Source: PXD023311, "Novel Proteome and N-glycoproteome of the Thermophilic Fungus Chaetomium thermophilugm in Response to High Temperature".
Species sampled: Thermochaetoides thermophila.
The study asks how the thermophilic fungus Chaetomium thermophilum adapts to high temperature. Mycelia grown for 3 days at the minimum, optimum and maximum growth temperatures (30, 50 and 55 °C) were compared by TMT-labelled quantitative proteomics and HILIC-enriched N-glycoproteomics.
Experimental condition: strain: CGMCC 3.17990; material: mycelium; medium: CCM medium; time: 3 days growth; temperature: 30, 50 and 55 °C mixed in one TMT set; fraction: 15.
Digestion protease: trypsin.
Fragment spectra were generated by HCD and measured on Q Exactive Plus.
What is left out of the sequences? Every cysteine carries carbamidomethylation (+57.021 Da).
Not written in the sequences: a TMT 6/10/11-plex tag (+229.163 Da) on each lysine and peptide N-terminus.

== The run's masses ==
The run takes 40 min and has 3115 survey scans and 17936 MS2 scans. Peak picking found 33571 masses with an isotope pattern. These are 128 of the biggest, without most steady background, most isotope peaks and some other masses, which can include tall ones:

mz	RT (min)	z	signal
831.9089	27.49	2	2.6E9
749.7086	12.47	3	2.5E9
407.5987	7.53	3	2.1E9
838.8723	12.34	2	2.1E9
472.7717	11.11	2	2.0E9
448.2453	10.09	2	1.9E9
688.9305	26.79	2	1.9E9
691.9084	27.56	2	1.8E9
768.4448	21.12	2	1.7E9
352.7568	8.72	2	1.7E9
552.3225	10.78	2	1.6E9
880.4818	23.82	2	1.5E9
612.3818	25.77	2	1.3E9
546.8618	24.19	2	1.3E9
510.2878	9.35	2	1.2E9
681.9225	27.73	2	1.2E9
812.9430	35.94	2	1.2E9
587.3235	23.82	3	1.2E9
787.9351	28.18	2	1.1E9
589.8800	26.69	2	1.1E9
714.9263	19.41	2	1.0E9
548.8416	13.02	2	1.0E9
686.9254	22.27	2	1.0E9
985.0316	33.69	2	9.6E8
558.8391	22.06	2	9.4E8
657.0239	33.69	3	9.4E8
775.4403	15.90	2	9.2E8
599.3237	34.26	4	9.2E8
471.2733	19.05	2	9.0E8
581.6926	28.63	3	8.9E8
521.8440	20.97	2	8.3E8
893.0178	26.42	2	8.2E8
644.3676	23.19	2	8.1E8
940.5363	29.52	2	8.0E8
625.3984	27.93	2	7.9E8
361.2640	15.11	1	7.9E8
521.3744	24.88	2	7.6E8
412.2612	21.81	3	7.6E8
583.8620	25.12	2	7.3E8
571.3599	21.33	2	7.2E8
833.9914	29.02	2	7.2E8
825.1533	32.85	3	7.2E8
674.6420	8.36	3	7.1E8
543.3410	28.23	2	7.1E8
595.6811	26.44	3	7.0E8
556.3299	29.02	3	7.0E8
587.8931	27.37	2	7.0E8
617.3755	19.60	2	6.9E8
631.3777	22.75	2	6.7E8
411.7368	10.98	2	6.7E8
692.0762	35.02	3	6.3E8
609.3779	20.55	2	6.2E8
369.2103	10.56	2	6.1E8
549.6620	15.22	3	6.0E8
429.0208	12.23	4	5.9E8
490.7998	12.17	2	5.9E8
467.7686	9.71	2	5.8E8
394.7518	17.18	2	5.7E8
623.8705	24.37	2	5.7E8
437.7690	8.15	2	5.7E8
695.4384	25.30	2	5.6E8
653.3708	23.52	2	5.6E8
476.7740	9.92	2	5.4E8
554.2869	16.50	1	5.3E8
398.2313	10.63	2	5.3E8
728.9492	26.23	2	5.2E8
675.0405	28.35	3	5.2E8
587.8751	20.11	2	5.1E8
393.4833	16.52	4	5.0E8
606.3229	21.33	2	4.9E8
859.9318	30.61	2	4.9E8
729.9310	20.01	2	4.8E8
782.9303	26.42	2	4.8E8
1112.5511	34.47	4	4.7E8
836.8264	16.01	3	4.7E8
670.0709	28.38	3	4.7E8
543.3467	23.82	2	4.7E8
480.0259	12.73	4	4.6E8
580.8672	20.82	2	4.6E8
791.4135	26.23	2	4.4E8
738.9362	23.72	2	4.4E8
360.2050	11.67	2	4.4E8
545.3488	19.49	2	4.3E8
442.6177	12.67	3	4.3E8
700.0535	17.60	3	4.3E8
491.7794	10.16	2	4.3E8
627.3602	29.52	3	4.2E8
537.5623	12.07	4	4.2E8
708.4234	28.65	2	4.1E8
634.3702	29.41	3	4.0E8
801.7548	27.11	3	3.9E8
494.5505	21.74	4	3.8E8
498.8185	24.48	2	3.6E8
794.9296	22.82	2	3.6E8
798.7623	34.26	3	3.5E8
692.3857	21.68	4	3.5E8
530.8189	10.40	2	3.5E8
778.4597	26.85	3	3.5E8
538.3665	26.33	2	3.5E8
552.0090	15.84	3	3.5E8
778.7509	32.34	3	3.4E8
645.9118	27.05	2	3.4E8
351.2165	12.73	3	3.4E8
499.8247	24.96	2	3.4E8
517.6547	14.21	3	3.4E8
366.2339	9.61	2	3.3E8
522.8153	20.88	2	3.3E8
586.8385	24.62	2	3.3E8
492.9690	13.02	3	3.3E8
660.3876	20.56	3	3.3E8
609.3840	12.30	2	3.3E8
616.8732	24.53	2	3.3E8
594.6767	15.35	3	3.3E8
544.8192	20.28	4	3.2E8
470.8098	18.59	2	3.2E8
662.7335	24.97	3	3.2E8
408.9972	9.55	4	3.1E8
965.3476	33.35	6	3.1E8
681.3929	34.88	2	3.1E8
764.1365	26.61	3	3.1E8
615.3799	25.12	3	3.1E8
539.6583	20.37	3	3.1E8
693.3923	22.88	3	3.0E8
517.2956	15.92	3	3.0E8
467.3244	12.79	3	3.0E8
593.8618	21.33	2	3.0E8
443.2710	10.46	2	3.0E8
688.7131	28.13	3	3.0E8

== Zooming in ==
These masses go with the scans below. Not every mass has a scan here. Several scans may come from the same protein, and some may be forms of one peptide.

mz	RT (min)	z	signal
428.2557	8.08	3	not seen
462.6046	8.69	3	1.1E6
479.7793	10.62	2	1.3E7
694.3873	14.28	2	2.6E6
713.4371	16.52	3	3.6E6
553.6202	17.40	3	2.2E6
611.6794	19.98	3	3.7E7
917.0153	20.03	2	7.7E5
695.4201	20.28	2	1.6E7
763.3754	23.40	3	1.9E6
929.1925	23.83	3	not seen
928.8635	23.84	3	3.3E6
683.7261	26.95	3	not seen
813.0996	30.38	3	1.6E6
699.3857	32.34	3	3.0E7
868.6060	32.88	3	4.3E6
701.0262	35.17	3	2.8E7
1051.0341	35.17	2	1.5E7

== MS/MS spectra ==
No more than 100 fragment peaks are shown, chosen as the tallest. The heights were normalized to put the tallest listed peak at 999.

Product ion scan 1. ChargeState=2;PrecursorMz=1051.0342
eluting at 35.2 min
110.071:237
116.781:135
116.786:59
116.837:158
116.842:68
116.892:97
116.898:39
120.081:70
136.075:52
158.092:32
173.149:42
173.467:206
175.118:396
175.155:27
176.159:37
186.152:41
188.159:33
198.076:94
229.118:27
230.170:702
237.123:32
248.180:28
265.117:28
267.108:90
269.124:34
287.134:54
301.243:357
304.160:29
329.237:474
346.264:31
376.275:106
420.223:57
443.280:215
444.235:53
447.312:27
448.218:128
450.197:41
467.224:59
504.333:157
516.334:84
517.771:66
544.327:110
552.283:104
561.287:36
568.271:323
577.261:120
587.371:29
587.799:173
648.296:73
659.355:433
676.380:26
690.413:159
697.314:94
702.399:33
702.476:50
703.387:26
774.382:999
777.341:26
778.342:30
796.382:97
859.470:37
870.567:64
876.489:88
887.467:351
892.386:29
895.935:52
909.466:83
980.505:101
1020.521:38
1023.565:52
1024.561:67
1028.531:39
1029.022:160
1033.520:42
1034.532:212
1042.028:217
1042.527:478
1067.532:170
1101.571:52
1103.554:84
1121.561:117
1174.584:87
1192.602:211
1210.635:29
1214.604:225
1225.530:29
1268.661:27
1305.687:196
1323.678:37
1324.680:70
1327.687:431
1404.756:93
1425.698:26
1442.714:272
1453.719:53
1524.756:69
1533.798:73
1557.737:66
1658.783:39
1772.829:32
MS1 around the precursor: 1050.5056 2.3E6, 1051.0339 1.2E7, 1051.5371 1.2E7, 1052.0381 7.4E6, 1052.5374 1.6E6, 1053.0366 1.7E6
Leading candidate: VNTDDIFSALVETYER (firm)
Annotated peaks: 120.08 [Imm-F] | 136.08 [Imm-Y] | 158.09 [y1-NH3] | 175.12 [y1] | 229.12 [int. DI] | 230.17 [tag ion] | 237.12 [int. TY-CO] | 265.12 [int. TY] | 287.13 [y2-NH3] | 301.24 [a1] | 304.16 [y2] | 329.24 [b1] | 443.28 [b2] | 450.20 [y3-NH3] | 467.22 [y3] | 516.33 [a3] | 544.33 [b3] | 568.27 [y4] | 659.36 [b4] | 697.31 [y5] | 774.38 [b5] | 796.38 [y6] | 859.47 [a6] | 887.47 [b6] | 909.47 [y7] | 980.51 [y8] | 1034.53 [b7] | 1042.03 [p-H2O++] | 1042.53 [p-NH3++] | 1067.53 [y9] | 1103.55 [b8-H2O] | 1121.56 [b8] | 1174.58 [b9-H2O] | 1192.60 [b9] | 1214.60 [y10] | 1305.69 [b10] | 1327.69 [y11] | 1404.76 [b11] | 1425.70 [y12-NH3] | 1442.71 [y12] | 1533.80 [b12] | 1557.74 [y13] | 1658.78 [y14] | 1772.83 [y15]

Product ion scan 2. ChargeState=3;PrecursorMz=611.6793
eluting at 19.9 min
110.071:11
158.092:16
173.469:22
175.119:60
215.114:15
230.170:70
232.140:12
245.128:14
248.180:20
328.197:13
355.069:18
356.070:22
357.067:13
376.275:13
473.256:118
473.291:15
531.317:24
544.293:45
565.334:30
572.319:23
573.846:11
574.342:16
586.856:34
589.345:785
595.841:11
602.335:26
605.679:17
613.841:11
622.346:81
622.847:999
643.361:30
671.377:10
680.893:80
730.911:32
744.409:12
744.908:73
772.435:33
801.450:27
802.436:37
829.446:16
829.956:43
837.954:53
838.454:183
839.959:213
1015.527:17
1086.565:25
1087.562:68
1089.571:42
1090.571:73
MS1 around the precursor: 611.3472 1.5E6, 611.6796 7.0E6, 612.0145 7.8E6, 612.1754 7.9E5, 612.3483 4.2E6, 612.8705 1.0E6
Leading candidate: GADAVEKDPFLGR (firm)
Annotated peaks: 158.09 [y1-NH3] | 175.12 [y1] | 215.11 [y2-NH3] | 230.17 [tag ion] | 232.14 [y2] | 245.13 [int. PF] | 328.20 [y3-NH3] | 473.26 [b3] | 473.29 [int. KD] | 531.32 [y7++] | 544.29 [b4] | 565.33 [b7++] | 572.32 [y5-NH3] | 589.35 [y5] | 595.84 [y8++] | 602.34 [int. EKD] | 605.68 [p-H2O+++] | 613.84 [b8-H2O++] | 622.85 [b8++] | 643.36 [b5] | 671.38 [b9++] | 680.89 [y10++] | 744.91 [b10++] | 801.45 [b11++] | 829.96 [b12++]

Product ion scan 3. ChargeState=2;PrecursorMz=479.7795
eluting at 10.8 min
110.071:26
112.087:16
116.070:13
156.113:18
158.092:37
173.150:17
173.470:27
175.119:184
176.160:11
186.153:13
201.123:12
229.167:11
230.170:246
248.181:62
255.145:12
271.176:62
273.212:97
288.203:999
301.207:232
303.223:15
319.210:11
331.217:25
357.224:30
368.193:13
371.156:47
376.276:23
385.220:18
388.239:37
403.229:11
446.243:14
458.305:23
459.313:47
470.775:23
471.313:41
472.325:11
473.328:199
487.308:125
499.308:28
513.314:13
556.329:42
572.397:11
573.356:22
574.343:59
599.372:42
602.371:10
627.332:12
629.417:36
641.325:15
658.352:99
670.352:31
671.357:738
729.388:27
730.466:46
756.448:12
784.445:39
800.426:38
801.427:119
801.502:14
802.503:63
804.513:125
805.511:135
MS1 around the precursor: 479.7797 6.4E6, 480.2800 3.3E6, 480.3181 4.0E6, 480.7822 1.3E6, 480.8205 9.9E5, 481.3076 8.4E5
Leading candidate: APTGDLR (firm)
Annotated peaks: 112.09 [Imm-R-NH3] | 158.09 [y1-NH3] | 175.12 [y1] | 230.17 [tag ion] | 271.18 [y2-NH3] | 273.21 [a1] | 288.20 [y2] | 301.21 [b1] | 371.16 [int. PTGD] | 385.22 [y3-H2O] | 403.23 [y3] | 470.78 [p-H2O++] | 471.31 [a3] | 499.31 [b3] | 556.33 [b4] | 641.33 [y6-NH3] | 658.35 [y6] | 671.36 [b5] | 756.45 [a6] | 784.45 [b6]

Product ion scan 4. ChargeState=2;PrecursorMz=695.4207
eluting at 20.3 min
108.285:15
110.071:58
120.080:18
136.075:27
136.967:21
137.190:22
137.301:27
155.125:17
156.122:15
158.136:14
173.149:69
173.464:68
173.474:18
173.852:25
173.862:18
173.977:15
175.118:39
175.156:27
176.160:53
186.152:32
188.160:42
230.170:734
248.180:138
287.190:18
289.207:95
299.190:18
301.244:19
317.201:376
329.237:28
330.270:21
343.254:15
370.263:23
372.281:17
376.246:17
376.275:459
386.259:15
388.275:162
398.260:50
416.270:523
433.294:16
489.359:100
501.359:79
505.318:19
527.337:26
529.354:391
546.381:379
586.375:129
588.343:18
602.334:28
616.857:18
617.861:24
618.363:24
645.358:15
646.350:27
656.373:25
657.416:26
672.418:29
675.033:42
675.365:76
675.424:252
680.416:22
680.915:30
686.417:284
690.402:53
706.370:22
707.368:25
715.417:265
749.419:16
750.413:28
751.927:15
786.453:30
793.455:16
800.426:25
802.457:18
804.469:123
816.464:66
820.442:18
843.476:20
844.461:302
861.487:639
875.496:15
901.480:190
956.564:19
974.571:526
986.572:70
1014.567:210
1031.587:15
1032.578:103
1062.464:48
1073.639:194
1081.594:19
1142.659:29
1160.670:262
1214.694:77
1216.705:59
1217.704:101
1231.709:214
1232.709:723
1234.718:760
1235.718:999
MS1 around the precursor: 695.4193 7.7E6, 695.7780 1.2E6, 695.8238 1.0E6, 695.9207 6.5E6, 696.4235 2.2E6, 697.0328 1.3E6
Leading candidate: SVLGEEGLK (firm)
Annotated peaks: 230.17 [tag ion] | 289.21 [a1] | 317.20 [b1] | 376.28 [y1] | 388.28 [a2] | 398.26 [b2-H2O] | 416.27 [b2] | 489.36 [y2] | 501.36 [a3] | 529.35 [b3] | 546.38 [y3] | 586.38 [b4] | 657.42 [y4-H2O] | 675.42 [y4] | 686.42 [p-H2O++] | 715.42 [b5] | 786.45 [y5-H2O] | 804.47 [y5] | 816.46 [a6] | 843.48 [y6-H2O] | 844.46 [b6] | 861.49 [y6] | 901.48 [b7] | 956.56 [y7-H2O] | 974.57 [y7] | 986.57 [a8] | 1014.57 [b8] | 1073.64 [y8]

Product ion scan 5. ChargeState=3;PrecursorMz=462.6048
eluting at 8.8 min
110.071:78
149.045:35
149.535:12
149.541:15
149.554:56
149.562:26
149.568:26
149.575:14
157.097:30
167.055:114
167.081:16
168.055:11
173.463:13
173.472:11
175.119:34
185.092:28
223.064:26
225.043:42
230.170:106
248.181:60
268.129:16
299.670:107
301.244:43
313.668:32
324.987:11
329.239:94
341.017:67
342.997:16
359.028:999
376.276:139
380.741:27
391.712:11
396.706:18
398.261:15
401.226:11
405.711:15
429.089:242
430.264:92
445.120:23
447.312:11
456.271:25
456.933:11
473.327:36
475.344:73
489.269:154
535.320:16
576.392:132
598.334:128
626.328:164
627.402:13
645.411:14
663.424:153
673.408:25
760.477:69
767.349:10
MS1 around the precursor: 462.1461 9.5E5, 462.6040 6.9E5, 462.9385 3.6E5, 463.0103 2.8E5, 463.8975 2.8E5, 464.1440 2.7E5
Leading candidate: VCHPSTVK (firm)
Annotated peaks: 110.07 [Imm-H] | 230.17 [tag ion] | 301.24 [a1] | 313.67 [b3++] | 329.24 [b1] | 376.28 [y1] | 380.74 [y5++] | 396.71 [b5-H2O++] | 405.71 [b5++] | 456.93 [p-NH3+++] | 475.34 [y2] | 489.27 [b2] | 576.39 [y3] | 598.33 [a3] | 626.33 [b3] | 645.41 [y4-H2O] | 663.42 [y4] | 760.48 [y5]

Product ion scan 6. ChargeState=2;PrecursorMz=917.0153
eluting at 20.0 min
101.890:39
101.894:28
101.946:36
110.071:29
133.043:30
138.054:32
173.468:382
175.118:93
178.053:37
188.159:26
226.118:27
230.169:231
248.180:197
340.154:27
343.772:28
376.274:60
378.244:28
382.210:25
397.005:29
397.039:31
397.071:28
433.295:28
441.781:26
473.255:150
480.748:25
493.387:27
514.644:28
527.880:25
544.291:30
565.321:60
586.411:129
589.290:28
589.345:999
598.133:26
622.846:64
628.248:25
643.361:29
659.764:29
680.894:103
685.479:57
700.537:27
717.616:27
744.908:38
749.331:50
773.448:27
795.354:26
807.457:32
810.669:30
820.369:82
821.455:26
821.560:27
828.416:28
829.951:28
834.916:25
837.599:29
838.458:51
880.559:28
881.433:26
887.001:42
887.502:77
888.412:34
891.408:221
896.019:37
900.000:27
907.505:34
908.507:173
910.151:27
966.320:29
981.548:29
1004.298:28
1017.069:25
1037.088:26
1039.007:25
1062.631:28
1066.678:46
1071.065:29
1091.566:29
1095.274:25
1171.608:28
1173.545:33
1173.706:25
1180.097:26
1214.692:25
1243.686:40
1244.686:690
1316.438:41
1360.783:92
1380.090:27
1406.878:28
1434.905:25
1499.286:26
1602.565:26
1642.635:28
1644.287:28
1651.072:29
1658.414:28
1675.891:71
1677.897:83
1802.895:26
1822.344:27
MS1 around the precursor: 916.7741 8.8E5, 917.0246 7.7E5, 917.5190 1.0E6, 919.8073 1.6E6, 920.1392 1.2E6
The same neutral mass as scan 2, in a different charge state and at about the same time. The peaks in common include that scan's b3, b4, b5, b8++, b10++, y1, y5 and y10++.
Leading candidate: GADAVEKDPFLGR (good)
Annotated peaks: 175.12 [y1] | 230.17 [tag ion] | 473.26 [b3] | 544.29 [b4] | 589.35 [y5] | 622.85 [b8++] | 643.36 [b5] | 680.89 [y10++] | 744.91 [b10++] | 908.51 [p-NH3++] | 1244.69 [b8] | 1360.78 [y10]

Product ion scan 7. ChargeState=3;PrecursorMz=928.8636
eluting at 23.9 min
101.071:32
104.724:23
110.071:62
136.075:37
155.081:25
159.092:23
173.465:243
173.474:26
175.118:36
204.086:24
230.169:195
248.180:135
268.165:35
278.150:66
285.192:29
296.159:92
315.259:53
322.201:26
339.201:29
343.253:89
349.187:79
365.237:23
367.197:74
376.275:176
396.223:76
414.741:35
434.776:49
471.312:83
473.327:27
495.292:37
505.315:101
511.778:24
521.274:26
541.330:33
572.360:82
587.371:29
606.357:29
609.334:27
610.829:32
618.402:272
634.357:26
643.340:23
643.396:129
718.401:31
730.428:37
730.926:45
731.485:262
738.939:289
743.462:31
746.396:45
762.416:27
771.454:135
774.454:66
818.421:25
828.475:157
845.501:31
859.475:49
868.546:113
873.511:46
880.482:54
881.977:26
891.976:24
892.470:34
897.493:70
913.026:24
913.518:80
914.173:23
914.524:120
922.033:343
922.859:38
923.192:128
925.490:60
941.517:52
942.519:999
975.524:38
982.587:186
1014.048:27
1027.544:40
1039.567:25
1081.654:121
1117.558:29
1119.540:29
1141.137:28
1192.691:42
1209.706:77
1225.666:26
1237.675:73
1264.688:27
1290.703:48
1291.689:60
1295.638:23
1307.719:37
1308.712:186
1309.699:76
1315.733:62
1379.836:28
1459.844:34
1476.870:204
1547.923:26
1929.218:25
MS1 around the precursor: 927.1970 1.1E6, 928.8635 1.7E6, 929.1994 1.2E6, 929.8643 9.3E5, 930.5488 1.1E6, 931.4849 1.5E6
Leading candidate: IQTAQGNPPTAPGLQVNHLLEK (firm)
Annotated peaks: 101.07 [Imm-Q] | 110.07 [Imm-H] | 155.08 [int. PG] | 230.17 [tag ion] | 268.17 [int. PGL] | 278.15 [int. PPT-H2O] | 296.16 [int. PPT] | 315.26 [a1] | 339.20 [int. APGL] | 343.25 [b1] | 367.20 [int. PPTA] | 376.28 [y1] | 396.22 [int. PGLQ] | 434.78 [y5++] | 471.31 [b2] | 495.29 [int. PGLQV] | 505.32 [y2] | 521.27 [int. PPTAPG] | 541.33 [y7++] | 572.36 [b3] | 609.33 [int. PGLQVN] | 618.40 [y3] | 643.40 [b4] | 730.43 [y11-NH3++] | 730.93 [y11-NH3++ isotope] | 731.49 [y4] | 738.94 [y11++] | 743.46 [a5] | 771.45 [b5] | 774.45 [y12++] | 828.48 [b6] | 868.55 [y5] | 873.51 [y14++] | 913.03 [y15-H2O++] | 913.52 [y15-NH3++] | 914.52 [a7] | 922.03 [y15++] | 922.86 [p-H2O+++] | 923.19 [p-NH3+++] | 925.49 [b7-NH3] | 942.52 [b7] | 982.59 [y6] | 1027.54 [b18++] | 1039.57 [b8] | 1081.65 [y7] | 1192.69 [y8-NH3] | 1209.71 [y8] | 1237.68 [b10] | 1290.70 [b11-H2O] | 1291.69 [b11-NH3] | 1308.71 [b11] | 1459.84 [y11-NH3] | 1476.87 [y11]

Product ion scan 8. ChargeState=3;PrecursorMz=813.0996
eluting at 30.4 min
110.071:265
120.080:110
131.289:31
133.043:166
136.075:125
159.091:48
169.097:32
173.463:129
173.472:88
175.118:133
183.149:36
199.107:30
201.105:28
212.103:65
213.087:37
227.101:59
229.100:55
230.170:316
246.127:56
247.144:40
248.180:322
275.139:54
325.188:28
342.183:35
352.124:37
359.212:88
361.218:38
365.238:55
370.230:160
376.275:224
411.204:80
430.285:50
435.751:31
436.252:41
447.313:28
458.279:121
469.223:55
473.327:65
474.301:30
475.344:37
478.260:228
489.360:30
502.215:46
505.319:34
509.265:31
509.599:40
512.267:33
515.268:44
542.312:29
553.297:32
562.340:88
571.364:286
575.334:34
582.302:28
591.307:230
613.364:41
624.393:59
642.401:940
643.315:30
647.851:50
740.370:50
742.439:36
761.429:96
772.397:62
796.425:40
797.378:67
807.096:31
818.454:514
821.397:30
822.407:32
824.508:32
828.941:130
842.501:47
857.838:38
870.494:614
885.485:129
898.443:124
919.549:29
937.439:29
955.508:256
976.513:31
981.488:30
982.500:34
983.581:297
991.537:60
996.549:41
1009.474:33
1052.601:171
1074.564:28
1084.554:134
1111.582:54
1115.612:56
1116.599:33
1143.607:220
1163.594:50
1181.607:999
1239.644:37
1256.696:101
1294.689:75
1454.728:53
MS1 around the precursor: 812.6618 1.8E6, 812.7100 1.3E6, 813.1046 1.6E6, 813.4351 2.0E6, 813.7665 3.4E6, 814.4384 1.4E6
Leading candidate: EVIAPMLCLPEHGGMVISVR (firm)
Annotated peaks: 110.07 [Imm-H] | 133.04 [Imm-C(cam)] | 169.10 [int. AP] | 175.12 [y1] | 199.11 [int. PE-CO] | 201.11 [int. PM-CO] | 227.10 [int. PE] | 229.10 [int. PM] | 230.17 [tag ion] | 342.18 [int. PML] | 359.21 [b1] | 361.22 [y3] | 430.29 [a2] | 458.28 [b2] | 474.30 [y4] | 478.26 [y9++] | 502.22 [int. PMLC] | 571.36 [b3] | 582.30 [y11-H2O++] | 591.31 [y11++] | 624.39 [b4-H2O] | 642.40 [b4] | 647.85 [y12++] | 761.43 [y7] | 807.10 [p-H2O+++] | 818.45 [y8] | 842.50 [a6] | 870.49 [b6] | 955.51 [y9] | 982.50 [b16++] | 983.58 [b7] | 1084.55 [y10] | 1115.61 [a8] | 1143.61 [b8] | 1163.59 [y11-H2O] | 1181.61 [y11] | 1256.70 [b9] | 1294.69 [y12] | 1454.73 [y13]

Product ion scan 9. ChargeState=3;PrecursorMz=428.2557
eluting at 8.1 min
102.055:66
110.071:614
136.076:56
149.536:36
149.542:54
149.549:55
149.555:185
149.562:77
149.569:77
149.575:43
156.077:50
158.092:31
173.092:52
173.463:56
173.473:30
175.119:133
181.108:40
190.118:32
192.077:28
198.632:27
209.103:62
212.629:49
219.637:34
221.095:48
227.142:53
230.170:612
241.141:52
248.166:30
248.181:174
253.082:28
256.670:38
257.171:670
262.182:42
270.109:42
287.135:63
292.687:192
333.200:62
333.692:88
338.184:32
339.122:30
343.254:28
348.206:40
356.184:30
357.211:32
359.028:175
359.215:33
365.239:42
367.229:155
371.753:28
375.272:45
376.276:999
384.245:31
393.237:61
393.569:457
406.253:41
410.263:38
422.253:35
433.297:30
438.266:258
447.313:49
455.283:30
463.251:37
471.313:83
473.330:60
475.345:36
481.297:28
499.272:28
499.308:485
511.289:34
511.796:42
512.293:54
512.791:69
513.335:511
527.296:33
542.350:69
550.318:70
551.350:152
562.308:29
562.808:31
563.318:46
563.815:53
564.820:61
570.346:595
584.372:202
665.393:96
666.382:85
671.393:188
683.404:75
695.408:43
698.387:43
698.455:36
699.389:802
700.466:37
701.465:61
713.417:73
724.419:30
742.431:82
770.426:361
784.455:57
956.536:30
Leading candidate: PTAAEAHK (firm)
Annotated peaks: 102.06 [Imm-E] | 110.07 [Imm-H] | 173.09 [int. TA] | 181.11 [int. AH-CO] | 209.10 [int. AH] | 230.17 [tag ion] | 257.17 [y2++] | 292.69 [y3++] | 348.21 [y4-H2O++] | 357.21 [y4++] | 376.28 [y1] | 410.26 [b2-H2O] | 422.25 [p-H2O+++] | 471.31 [a3] | 481.30 [b3-H2O] | 499.31 [b3] | 513.34 [y2] | 542.35 [a4] | 570.35 [b4] | 584.37 [y3] | 671.39 [a5] | 695.41 [y4-H2O] | 699.39 [b5] | 713.42 [y4] | 742.43 [a6] | 770.43 [b6] | 784.46 [y5] | 956.54 [y7]

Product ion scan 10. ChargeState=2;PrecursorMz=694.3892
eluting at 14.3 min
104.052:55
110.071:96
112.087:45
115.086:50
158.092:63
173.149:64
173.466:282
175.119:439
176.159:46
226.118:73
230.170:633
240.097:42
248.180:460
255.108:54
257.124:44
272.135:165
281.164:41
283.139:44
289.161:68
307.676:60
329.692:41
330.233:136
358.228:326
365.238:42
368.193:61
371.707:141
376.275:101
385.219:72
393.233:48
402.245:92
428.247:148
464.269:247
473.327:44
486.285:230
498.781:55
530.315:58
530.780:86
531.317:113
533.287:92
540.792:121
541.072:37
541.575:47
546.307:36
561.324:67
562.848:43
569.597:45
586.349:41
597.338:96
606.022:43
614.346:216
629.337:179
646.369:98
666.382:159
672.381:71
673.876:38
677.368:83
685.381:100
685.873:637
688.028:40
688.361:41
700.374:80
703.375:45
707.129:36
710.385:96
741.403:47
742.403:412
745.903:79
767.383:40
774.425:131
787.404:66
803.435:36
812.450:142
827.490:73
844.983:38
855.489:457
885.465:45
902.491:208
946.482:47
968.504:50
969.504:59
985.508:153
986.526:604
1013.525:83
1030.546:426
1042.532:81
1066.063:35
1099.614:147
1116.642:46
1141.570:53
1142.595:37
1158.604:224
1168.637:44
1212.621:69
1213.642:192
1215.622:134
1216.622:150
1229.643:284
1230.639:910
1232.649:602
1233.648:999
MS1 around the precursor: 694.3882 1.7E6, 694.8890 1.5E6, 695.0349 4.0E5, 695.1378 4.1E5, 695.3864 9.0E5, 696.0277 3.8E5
Leading candidate: QQQQLMLNR (firm)
Annotated peaks: 104.05 [Imm-M] | 112.09 [Imm-R-NH3] | 158.09 [y1-NH3] | 175.12 [y1] | 230.17 [tag ion] | 272.14 [y2-NH3] | 289.16 [y2] | 330.23 [a1] | 358.23 [b1] | 385.22 [y3-NH3] | 402.25 [y3] | 486.29 [b2] | 533.29 [y4] | 586.35 [a3] | 614.35 [b3] | 629.34 [y5-NH3] | 646.37 [y5] | 685.38 [p-H2O++] | 685.87 [p-NH3++] | 742.40 [b4] | 774.43 [y6] | 827.49 [a5] | 855.49 [b5] | 885.47 [y7-NH3] | 902.49 [y7] | 969.50 [b6-NH3] | 986.53 [b6] | 1013.53 [y8-NH3] | 1030.55 [y8] | 1099.61 [b7]

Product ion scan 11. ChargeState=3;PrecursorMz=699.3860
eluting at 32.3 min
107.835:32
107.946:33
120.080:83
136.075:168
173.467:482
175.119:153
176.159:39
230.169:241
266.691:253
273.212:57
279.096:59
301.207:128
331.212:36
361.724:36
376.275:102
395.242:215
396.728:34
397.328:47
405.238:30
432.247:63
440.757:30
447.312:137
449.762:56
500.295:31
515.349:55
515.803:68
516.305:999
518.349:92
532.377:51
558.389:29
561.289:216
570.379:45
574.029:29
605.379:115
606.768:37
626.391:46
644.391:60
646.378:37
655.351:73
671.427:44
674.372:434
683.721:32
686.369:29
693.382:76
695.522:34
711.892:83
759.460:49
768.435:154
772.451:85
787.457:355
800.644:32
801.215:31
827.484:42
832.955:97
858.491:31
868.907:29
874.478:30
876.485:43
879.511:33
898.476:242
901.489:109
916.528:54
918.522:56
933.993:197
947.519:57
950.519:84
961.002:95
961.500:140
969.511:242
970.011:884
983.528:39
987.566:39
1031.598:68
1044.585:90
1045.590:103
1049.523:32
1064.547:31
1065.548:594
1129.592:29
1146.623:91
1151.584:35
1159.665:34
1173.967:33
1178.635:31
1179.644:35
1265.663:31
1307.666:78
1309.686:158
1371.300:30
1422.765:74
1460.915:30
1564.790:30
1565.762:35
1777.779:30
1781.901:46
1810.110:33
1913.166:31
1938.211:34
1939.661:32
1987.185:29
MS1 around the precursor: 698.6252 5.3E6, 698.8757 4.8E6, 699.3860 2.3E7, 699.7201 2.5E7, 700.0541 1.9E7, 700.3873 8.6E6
Leading candidate: AMELIYDLEQEKR (firm)
Annotated peaks: 136.08 [Imm-Y] | 175.12 [y1] | 230.17 [tag ion] | 266.69 [y2++] | 273.21 [a1] | 279.10 [int. YD] | 301.21 [b1] | 331.21 [y3++] | 395.24 [y4++] | 432.25 [b2] | 515.35 [y2-NH3] | 516.31 [y6++] | 532.38 [y2] | 561.29 [b3] | 644.39 [y3-NH3] | 646.38 [a4] | 655.35 [y8++] | 674.37 [b4] | 693.38 [p-H2O+++] | 711.89 [y9++] | 759.46 [a5] | 768.44 [y10++] | 772.45 [y4-NH3] | 787.46 [b5] | 832.96 [y11++] | 898.48 [y12++] | 901.49 [y5-NH3] | 918.52 [y5] | 950.52 [b6] | 1031.60 [y6] | 1065.55 [b7] | 1146.62 [y7] | 1178.64 [b8] | 1179.64 [b8 isotope] | 1307.67 [b9] | 1309.69 [y8] | 1422.77 [y9]
Probably mixed in: IINTSSAAGLFGNFGQTNYSAAK/4 at m/z 698.37, with 376.28 [y1] | 447.31 [y2] | 518.35 [y3] | 570.38 [b3] | 605.38 [y4] | 671.43 [b4] | 916.53 [b7] | 983.53 [y7] | 987.57 [b8] | 1044.59 [b9]

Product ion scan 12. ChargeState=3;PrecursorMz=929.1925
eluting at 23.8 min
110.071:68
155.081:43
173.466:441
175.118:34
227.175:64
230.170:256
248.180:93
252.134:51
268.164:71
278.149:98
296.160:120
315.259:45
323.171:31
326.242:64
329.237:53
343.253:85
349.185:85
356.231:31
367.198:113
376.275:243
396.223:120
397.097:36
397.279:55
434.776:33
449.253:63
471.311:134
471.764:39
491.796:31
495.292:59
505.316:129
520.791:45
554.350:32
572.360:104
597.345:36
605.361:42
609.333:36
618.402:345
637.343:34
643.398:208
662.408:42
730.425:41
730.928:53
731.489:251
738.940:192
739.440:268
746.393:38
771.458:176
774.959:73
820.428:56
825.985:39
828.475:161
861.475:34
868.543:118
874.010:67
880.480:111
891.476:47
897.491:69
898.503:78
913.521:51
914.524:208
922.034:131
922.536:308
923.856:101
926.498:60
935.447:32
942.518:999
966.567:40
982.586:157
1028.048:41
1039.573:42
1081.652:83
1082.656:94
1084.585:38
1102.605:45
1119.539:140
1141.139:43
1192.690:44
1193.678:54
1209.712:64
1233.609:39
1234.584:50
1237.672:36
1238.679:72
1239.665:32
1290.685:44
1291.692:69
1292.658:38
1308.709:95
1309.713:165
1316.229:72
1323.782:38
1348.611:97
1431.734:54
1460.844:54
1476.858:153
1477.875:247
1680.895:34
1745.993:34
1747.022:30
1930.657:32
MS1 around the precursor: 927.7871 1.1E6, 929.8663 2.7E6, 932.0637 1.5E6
Leading candidate: IQTAQGNPPTAPGLQVNHLLEK isolated at M+1 (speculative) / IQTAQGNPPTAPGLQ[Deamidated]VNHLLEK (speculative)
A deamidated peptide is hard to tell from a heavier isotope of the unmodified one.
Annotated peaks (best match): 110.07 [Imm-H] | 155.08 [int. PG] | 227.18 [int. LL] | 230.17 [tag ion] | 268.16 [int. PGL] | 278.15 [int. PPT-H2O] | 296.16 [int. PPT] | 315.26 [a1] | 343.25 [b1] | 367.20 [int. PPTA] | 376.28 [y1] | 396.22 [int. PGLQ] | 434.78 [y5++] | 471.31 [b2] | 491.80 [y6++] | 495.29 [int. PGLQV] | 505.32 [y2] | 554.35 [b3-H2O] | 572.36 [b3] | 605.36 [y8++] | 609.33 [int. PGLQVN] | 618.40 [y3] | 643.40 [b4] | 730.43 [y11-NH3++] | 730.93 [y11-NH3++ isotope] | 731.49 [y4] | 738.94 [y11++] | 739.44 [y11++ isotope] | 771.46 [b5] | 828.48 [b6] | 868.54 [y5] | 913.52 [y15-NH3++] | 914.52 [a7] | 922.03 [y15++] | 922.54 [y15++ isotope] | 942.52 [b7] | 982.59 [y6] | 1039.57 [b8] | 1081.65 [y7] | 1082.66 [y7 isotope] | 1192.69 [y8-NH3] | 1209.71 [y8] | 1237.67 [b10] | 1238.68 [b10 isotope] | 1290.69 [b11-H2O] | 1291.69 [b11-NH3] | 1308.71 [b11] | 1309.71 [b11 isotope] | 1476.86 [y11] | 1745.99 [y14]

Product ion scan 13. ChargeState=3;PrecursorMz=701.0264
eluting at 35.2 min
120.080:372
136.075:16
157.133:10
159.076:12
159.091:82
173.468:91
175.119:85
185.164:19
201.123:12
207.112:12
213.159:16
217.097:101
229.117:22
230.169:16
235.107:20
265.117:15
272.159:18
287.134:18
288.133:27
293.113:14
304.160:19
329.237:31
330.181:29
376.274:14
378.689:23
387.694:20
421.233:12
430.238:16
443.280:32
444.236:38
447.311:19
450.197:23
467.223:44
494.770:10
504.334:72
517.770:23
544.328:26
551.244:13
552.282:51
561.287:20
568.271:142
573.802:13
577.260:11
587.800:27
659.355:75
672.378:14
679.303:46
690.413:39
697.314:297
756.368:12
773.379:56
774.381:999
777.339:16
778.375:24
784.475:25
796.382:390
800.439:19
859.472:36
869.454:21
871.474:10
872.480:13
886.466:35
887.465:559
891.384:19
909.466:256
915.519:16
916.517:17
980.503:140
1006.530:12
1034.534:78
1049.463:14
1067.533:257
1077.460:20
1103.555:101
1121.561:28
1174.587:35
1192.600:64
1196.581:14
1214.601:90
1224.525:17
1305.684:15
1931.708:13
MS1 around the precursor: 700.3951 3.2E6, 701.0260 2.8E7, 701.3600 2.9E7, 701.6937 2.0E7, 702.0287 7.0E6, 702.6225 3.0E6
Same neutral mass as scan 1, in a different charge state and at about the same time. The peaks in common include that scan's y3, y4, y5, y6, y7, y8, y9 and y10.
Leading candidate: VNTDDIFSALVETYER (firm)
Annotated peaks: 120.08 [Imm-F] | 136.08 [Imm-Y] | 159.08 [int. SA] | 175.12 [y1] | 185.16 [int. LV-CO] | 201.12 [int. DI-CO] | 207.11 [int. FS-CO] | 213.16 [int. LV] | 217.10 [int. FS-H2O] | 229.12 [int. DI] | 230.17 [tag ion] | 235.11 [int. FS] | 265.12 [int. TY] | 272.16 [int. SAL] | 287.13 [y2-NH3] | 293.11 [int. YE] | 304.16 [y2] | 329.24 [b1] | 443.28 [b2] | 450.20 [y3-NH3] | 467.22 [y3] | 544.33 [b3] | 551.24 [y4-NH3] | 568.27 [y4] | 659.36 [b4] | 679.30 [y5-H2O] | 697.31 [y5] | 756.37 [b5-H2O] | 774.38 [b5] | 778.38 [y6-H2O] | 796.38 [y6] | 859.47 [a6] | 869.45 [b6-H2O] | 887.47 [b6] | 909.47 [y7] | 980.50 [y8] | 1034.53 [b7] | 1067.53 [y9] | 1103.56 [b8-H2O] | 1121.56 [b8] | 1174.59 [b9-H2O] | 1192.60 [b9] | 1196.58 [y10-H2O] | 1214.60 [y10] | 1305.68 [b10]

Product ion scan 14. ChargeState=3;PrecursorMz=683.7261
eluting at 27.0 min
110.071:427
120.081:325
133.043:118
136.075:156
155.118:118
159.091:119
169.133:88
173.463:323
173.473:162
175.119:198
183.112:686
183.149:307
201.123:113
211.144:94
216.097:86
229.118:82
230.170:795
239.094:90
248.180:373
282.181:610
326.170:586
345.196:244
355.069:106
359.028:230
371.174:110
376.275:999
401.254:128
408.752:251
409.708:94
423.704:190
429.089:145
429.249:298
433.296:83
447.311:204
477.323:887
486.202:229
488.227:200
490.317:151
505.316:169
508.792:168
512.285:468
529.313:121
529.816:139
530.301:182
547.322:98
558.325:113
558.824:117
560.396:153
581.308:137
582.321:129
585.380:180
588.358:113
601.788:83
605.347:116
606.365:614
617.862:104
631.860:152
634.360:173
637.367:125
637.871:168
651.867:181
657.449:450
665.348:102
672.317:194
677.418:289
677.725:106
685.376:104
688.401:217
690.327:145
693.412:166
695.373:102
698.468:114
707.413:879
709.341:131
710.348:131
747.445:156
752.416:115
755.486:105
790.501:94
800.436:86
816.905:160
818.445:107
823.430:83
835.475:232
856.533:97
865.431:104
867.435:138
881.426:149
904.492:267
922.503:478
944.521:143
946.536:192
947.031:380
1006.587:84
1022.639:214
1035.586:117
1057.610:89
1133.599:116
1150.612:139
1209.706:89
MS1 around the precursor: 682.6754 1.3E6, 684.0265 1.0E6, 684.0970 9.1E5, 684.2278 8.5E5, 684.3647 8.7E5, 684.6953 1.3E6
Leading candidate: KNDLEGWLEEK isolated at M+1 (good)
Annotated peaks: 159.09 [Imm-W] | 230.17 [tag ion] | 376.28 [y1] | 408.75 [b3++] | 505.32 [y2] | 529.82 [b5++] | 558.33 [b6++] | 558.82 [b6++ isotope] | 634.36 [y3] | 665.35 [y9-H2O++] | 747.45 [y4]

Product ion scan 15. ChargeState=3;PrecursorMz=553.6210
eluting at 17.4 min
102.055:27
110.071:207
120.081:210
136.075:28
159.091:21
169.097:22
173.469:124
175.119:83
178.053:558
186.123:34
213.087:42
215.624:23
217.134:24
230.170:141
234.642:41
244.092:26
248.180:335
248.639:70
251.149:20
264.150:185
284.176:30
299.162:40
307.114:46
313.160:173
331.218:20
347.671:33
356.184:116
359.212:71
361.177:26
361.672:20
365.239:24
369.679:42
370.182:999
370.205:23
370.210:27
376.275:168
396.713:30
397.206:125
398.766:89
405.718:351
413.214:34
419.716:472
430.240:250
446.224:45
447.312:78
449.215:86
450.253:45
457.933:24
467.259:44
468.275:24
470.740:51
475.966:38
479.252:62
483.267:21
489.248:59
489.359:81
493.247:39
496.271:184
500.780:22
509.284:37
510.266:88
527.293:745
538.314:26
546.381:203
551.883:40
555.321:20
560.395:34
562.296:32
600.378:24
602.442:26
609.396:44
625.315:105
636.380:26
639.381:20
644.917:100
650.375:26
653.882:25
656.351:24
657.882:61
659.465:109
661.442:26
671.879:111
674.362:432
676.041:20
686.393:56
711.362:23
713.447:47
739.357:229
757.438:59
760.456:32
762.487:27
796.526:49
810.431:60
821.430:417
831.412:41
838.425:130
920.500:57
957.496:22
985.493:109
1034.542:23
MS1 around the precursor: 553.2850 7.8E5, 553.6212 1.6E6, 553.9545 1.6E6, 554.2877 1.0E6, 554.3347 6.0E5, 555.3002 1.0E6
Leading candidate: EHENVFFPPGTR (firm)
Annotated peaks: 102.06 [Imm-E] | 110.07 [Imm-H] | 120.08 [Imm-F] | 175.12 [y1] | 215.62 [y4++] | 230.17 [tag ion] | 244.09 [int. EN] | 248.64 [b2++] | 264.15 [y5++] | 313.16 [b3++] | 331.22 [a1] | 359.21 [b1] | 361.18 [b4-H2O++] | 361.67 [b4-NH3++] | 370.18 [b4++] | 413.21 [y4-NH3] | 419.72 [b5++] | 430.24 [y4] | 468.28 [a2] | 489.25 [int. FFPP] | 493.25 [b6++] | 496.27 [b2] | 509.28 [y5-H2O] | 510.27 [y5-NH3] | 527.29 [y5] | 625.32 [b3] | 656.35 [y6-H2O] | 674.36 [y6] | 711.36 [a4] | 739.36 [b4] | 810.43 [a5] | 821.43 [y7] | 838.43 [b5] | 920.50 [y8] | 957.50 [a6] | 985.49 [b6] | 1034.54 [y9]

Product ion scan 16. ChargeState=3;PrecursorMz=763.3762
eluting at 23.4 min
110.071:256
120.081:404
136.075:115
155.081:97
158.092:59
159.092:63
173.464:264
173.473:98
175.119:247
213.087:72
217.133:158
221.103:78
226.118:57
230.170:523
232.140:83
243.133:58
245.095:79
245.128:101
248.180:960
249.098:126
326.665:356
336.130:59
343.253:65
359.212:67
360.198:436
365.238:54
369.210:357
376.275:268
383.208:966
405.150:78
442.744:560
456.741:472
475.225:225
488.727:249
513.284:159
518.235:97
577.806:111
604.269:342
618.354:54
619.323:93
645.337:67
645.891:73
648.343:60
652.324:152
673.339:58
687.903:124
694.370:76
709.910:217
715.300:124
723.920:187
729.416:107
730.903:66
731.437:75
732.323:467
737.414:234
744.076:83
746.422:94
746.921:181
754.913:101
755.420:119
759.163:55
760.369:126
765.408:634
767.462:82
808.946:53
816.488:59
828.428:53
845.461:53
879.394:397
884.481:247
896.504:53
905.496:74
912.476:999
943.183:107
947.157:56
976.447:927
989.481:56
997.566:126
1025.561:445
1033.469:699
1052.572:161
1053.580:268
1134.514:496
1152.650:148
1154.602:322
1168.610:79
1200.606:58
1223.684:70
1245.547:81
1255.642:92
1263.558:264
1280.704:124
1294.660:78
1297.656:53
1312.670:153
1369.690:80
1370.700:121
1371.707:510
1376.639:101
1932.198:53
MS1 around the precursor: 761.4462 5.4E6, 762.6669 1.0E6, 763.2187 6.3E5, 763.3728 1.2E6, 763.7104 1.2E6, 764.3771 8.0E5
Leading candidate: Q[Ammonia-loss]HSSLFLETGPFQEDQGR (fair)
Annotated peaks: 110.07 [Imm-H] | 120.08 [Imm-F] | 155.08 [int. GP] | 158.09 [y1-NH3] | 175.12 [y1] | 217.13 [int. PF-CO] | 230.17 [tag ion] | 232.14 [y2] | 243.13 [int. LE] | 245.13 [int. PF] | 326.67 [b4++] | 360.20 [y3] | 383.21 [b5++] | 456.74 [b6++] | 475.23 [y4] | 488.73 [y8++] | 513.28 [b7++] | 577.81 [b8++] | 604.27 [y5] | 619.32 [b9-H2O++] | 652.32 [b4] | 715.30 [y6-NH3] | 732.32 [y6] | 737.41 [a5] | 765.41 [b5] | 879.39 [y7] | 884.48 [a6] | 912.48 [b6] | 976.45 [y8] | 997.57 [a7] | 1025.56 [b7] | 1033.47 [y9] | 1134.51 [y10] | 1154.60 [b8] | 1245.55 [y11-H2O] | 1255.64 [b9] | 1263.56 [y11] | 1294.66 [b10-H2O] | 1312.67 [b10] | 1376.64 [y12]

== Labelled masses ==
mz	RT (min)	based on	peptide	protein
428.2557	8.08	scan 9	PTAAEAHK	Anthranilate synthase component I-like protein (G0S9D5)
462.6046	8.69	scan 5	VCHPSTVK	Anthranilate synthase component I-like protein (G0S9D5)
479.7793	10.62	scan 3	APTGDLR	DMAP1-binding domain-containing protein (G0S415)
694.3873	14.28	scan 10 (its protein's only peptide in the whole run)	QQQQLMLNR	Mediator complex subunit 15 KIX domain-containing protein (G0SHL5) (rests on one peptide)
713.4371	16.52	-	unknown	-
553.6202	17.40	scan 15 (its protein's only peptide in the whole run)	EHENVFFPPGTR	Rubisco LSMT substrate-binding domain-containing protein (G0SCV0) (rests on one peptide)
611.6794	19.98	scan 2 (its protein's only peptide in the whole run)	GADAVEKDPFLGR	GDP-mannose transporter (G0S534) (rests on one peptide)
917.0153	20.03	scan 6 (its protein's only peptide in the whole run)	GADAVEKDPFLGR	GDP-mannose transporter (G0S534) (rests on one peptide)
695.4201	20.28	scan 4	SVLGEEGLK	Amidophosphoribosyltransferase (G0SE51)
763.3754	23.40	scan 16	Q[Ammonia-loss]HSSLFLETGPFQEDQGR (uncertain)	DMAP1-binding domain-containing protein (G0S415), if the peptide is right
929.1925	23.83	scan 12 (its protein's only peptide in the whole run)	IQTAQGNPPTAPGLQVNHLLEK isolated at M+1 (only a guess)	DUF7143 domain-containing protein (G0S373), if the peptide is right (rests on one peptide)
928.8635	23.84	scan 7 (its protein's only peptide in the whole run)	IQTAQGNPPTAPGLQVNHLLEK	DUF7143 domain-containing protein (G0S373) (rests on one peptide)
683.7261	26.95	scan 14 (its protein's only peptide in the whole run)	KNDLEGWLEEK isolated at M+1	Uncharacterized protein (G0S589) (rests on one peptide)
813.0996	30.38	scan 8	EVIAPMLCLPEHGGMVISVR	DMAP1-binding domain-containing protein (G0S415)
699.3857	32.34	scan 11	AMELIYDLEQEKR	Anthranilate synthase component I-like protein (G0S9D5)
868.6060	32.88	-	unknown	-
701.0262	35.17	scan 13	VNTDDIFSALVETYER	Amidophosphoribosyltransferase (G0SE51)
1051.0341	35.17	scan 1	VNTDDIFSALVETYER	Amidophosphoribosyltransferase (G0SE51)

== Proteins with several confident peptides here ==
- Scans 1, 4 and 13: 2 peptides of Amidophosphoribosyltransferase (CTHT_0062440, G0SE51, Chaetomium thermophilum). These scans cover residues 153-168 and 296-304 of its 576 residues.
- Scans 3 and 8: 2 peptides of DMAP1-binding domain-containing protein (CTHT_0022200, G0S415, Chaetomium thermophilum). These scans cover residues 442-448 and 621-640 of its 1799 residues. Scan 16 may belong here too.
- Scans 5, 9 and 11: 3 peptides of Anthranilate synthase component I-like protein (CTHT_0045450, G0S9D5, Chaetomium thermophilum). These scans cover residues 212-219, 592-599 and 650-662 of its 781 residues.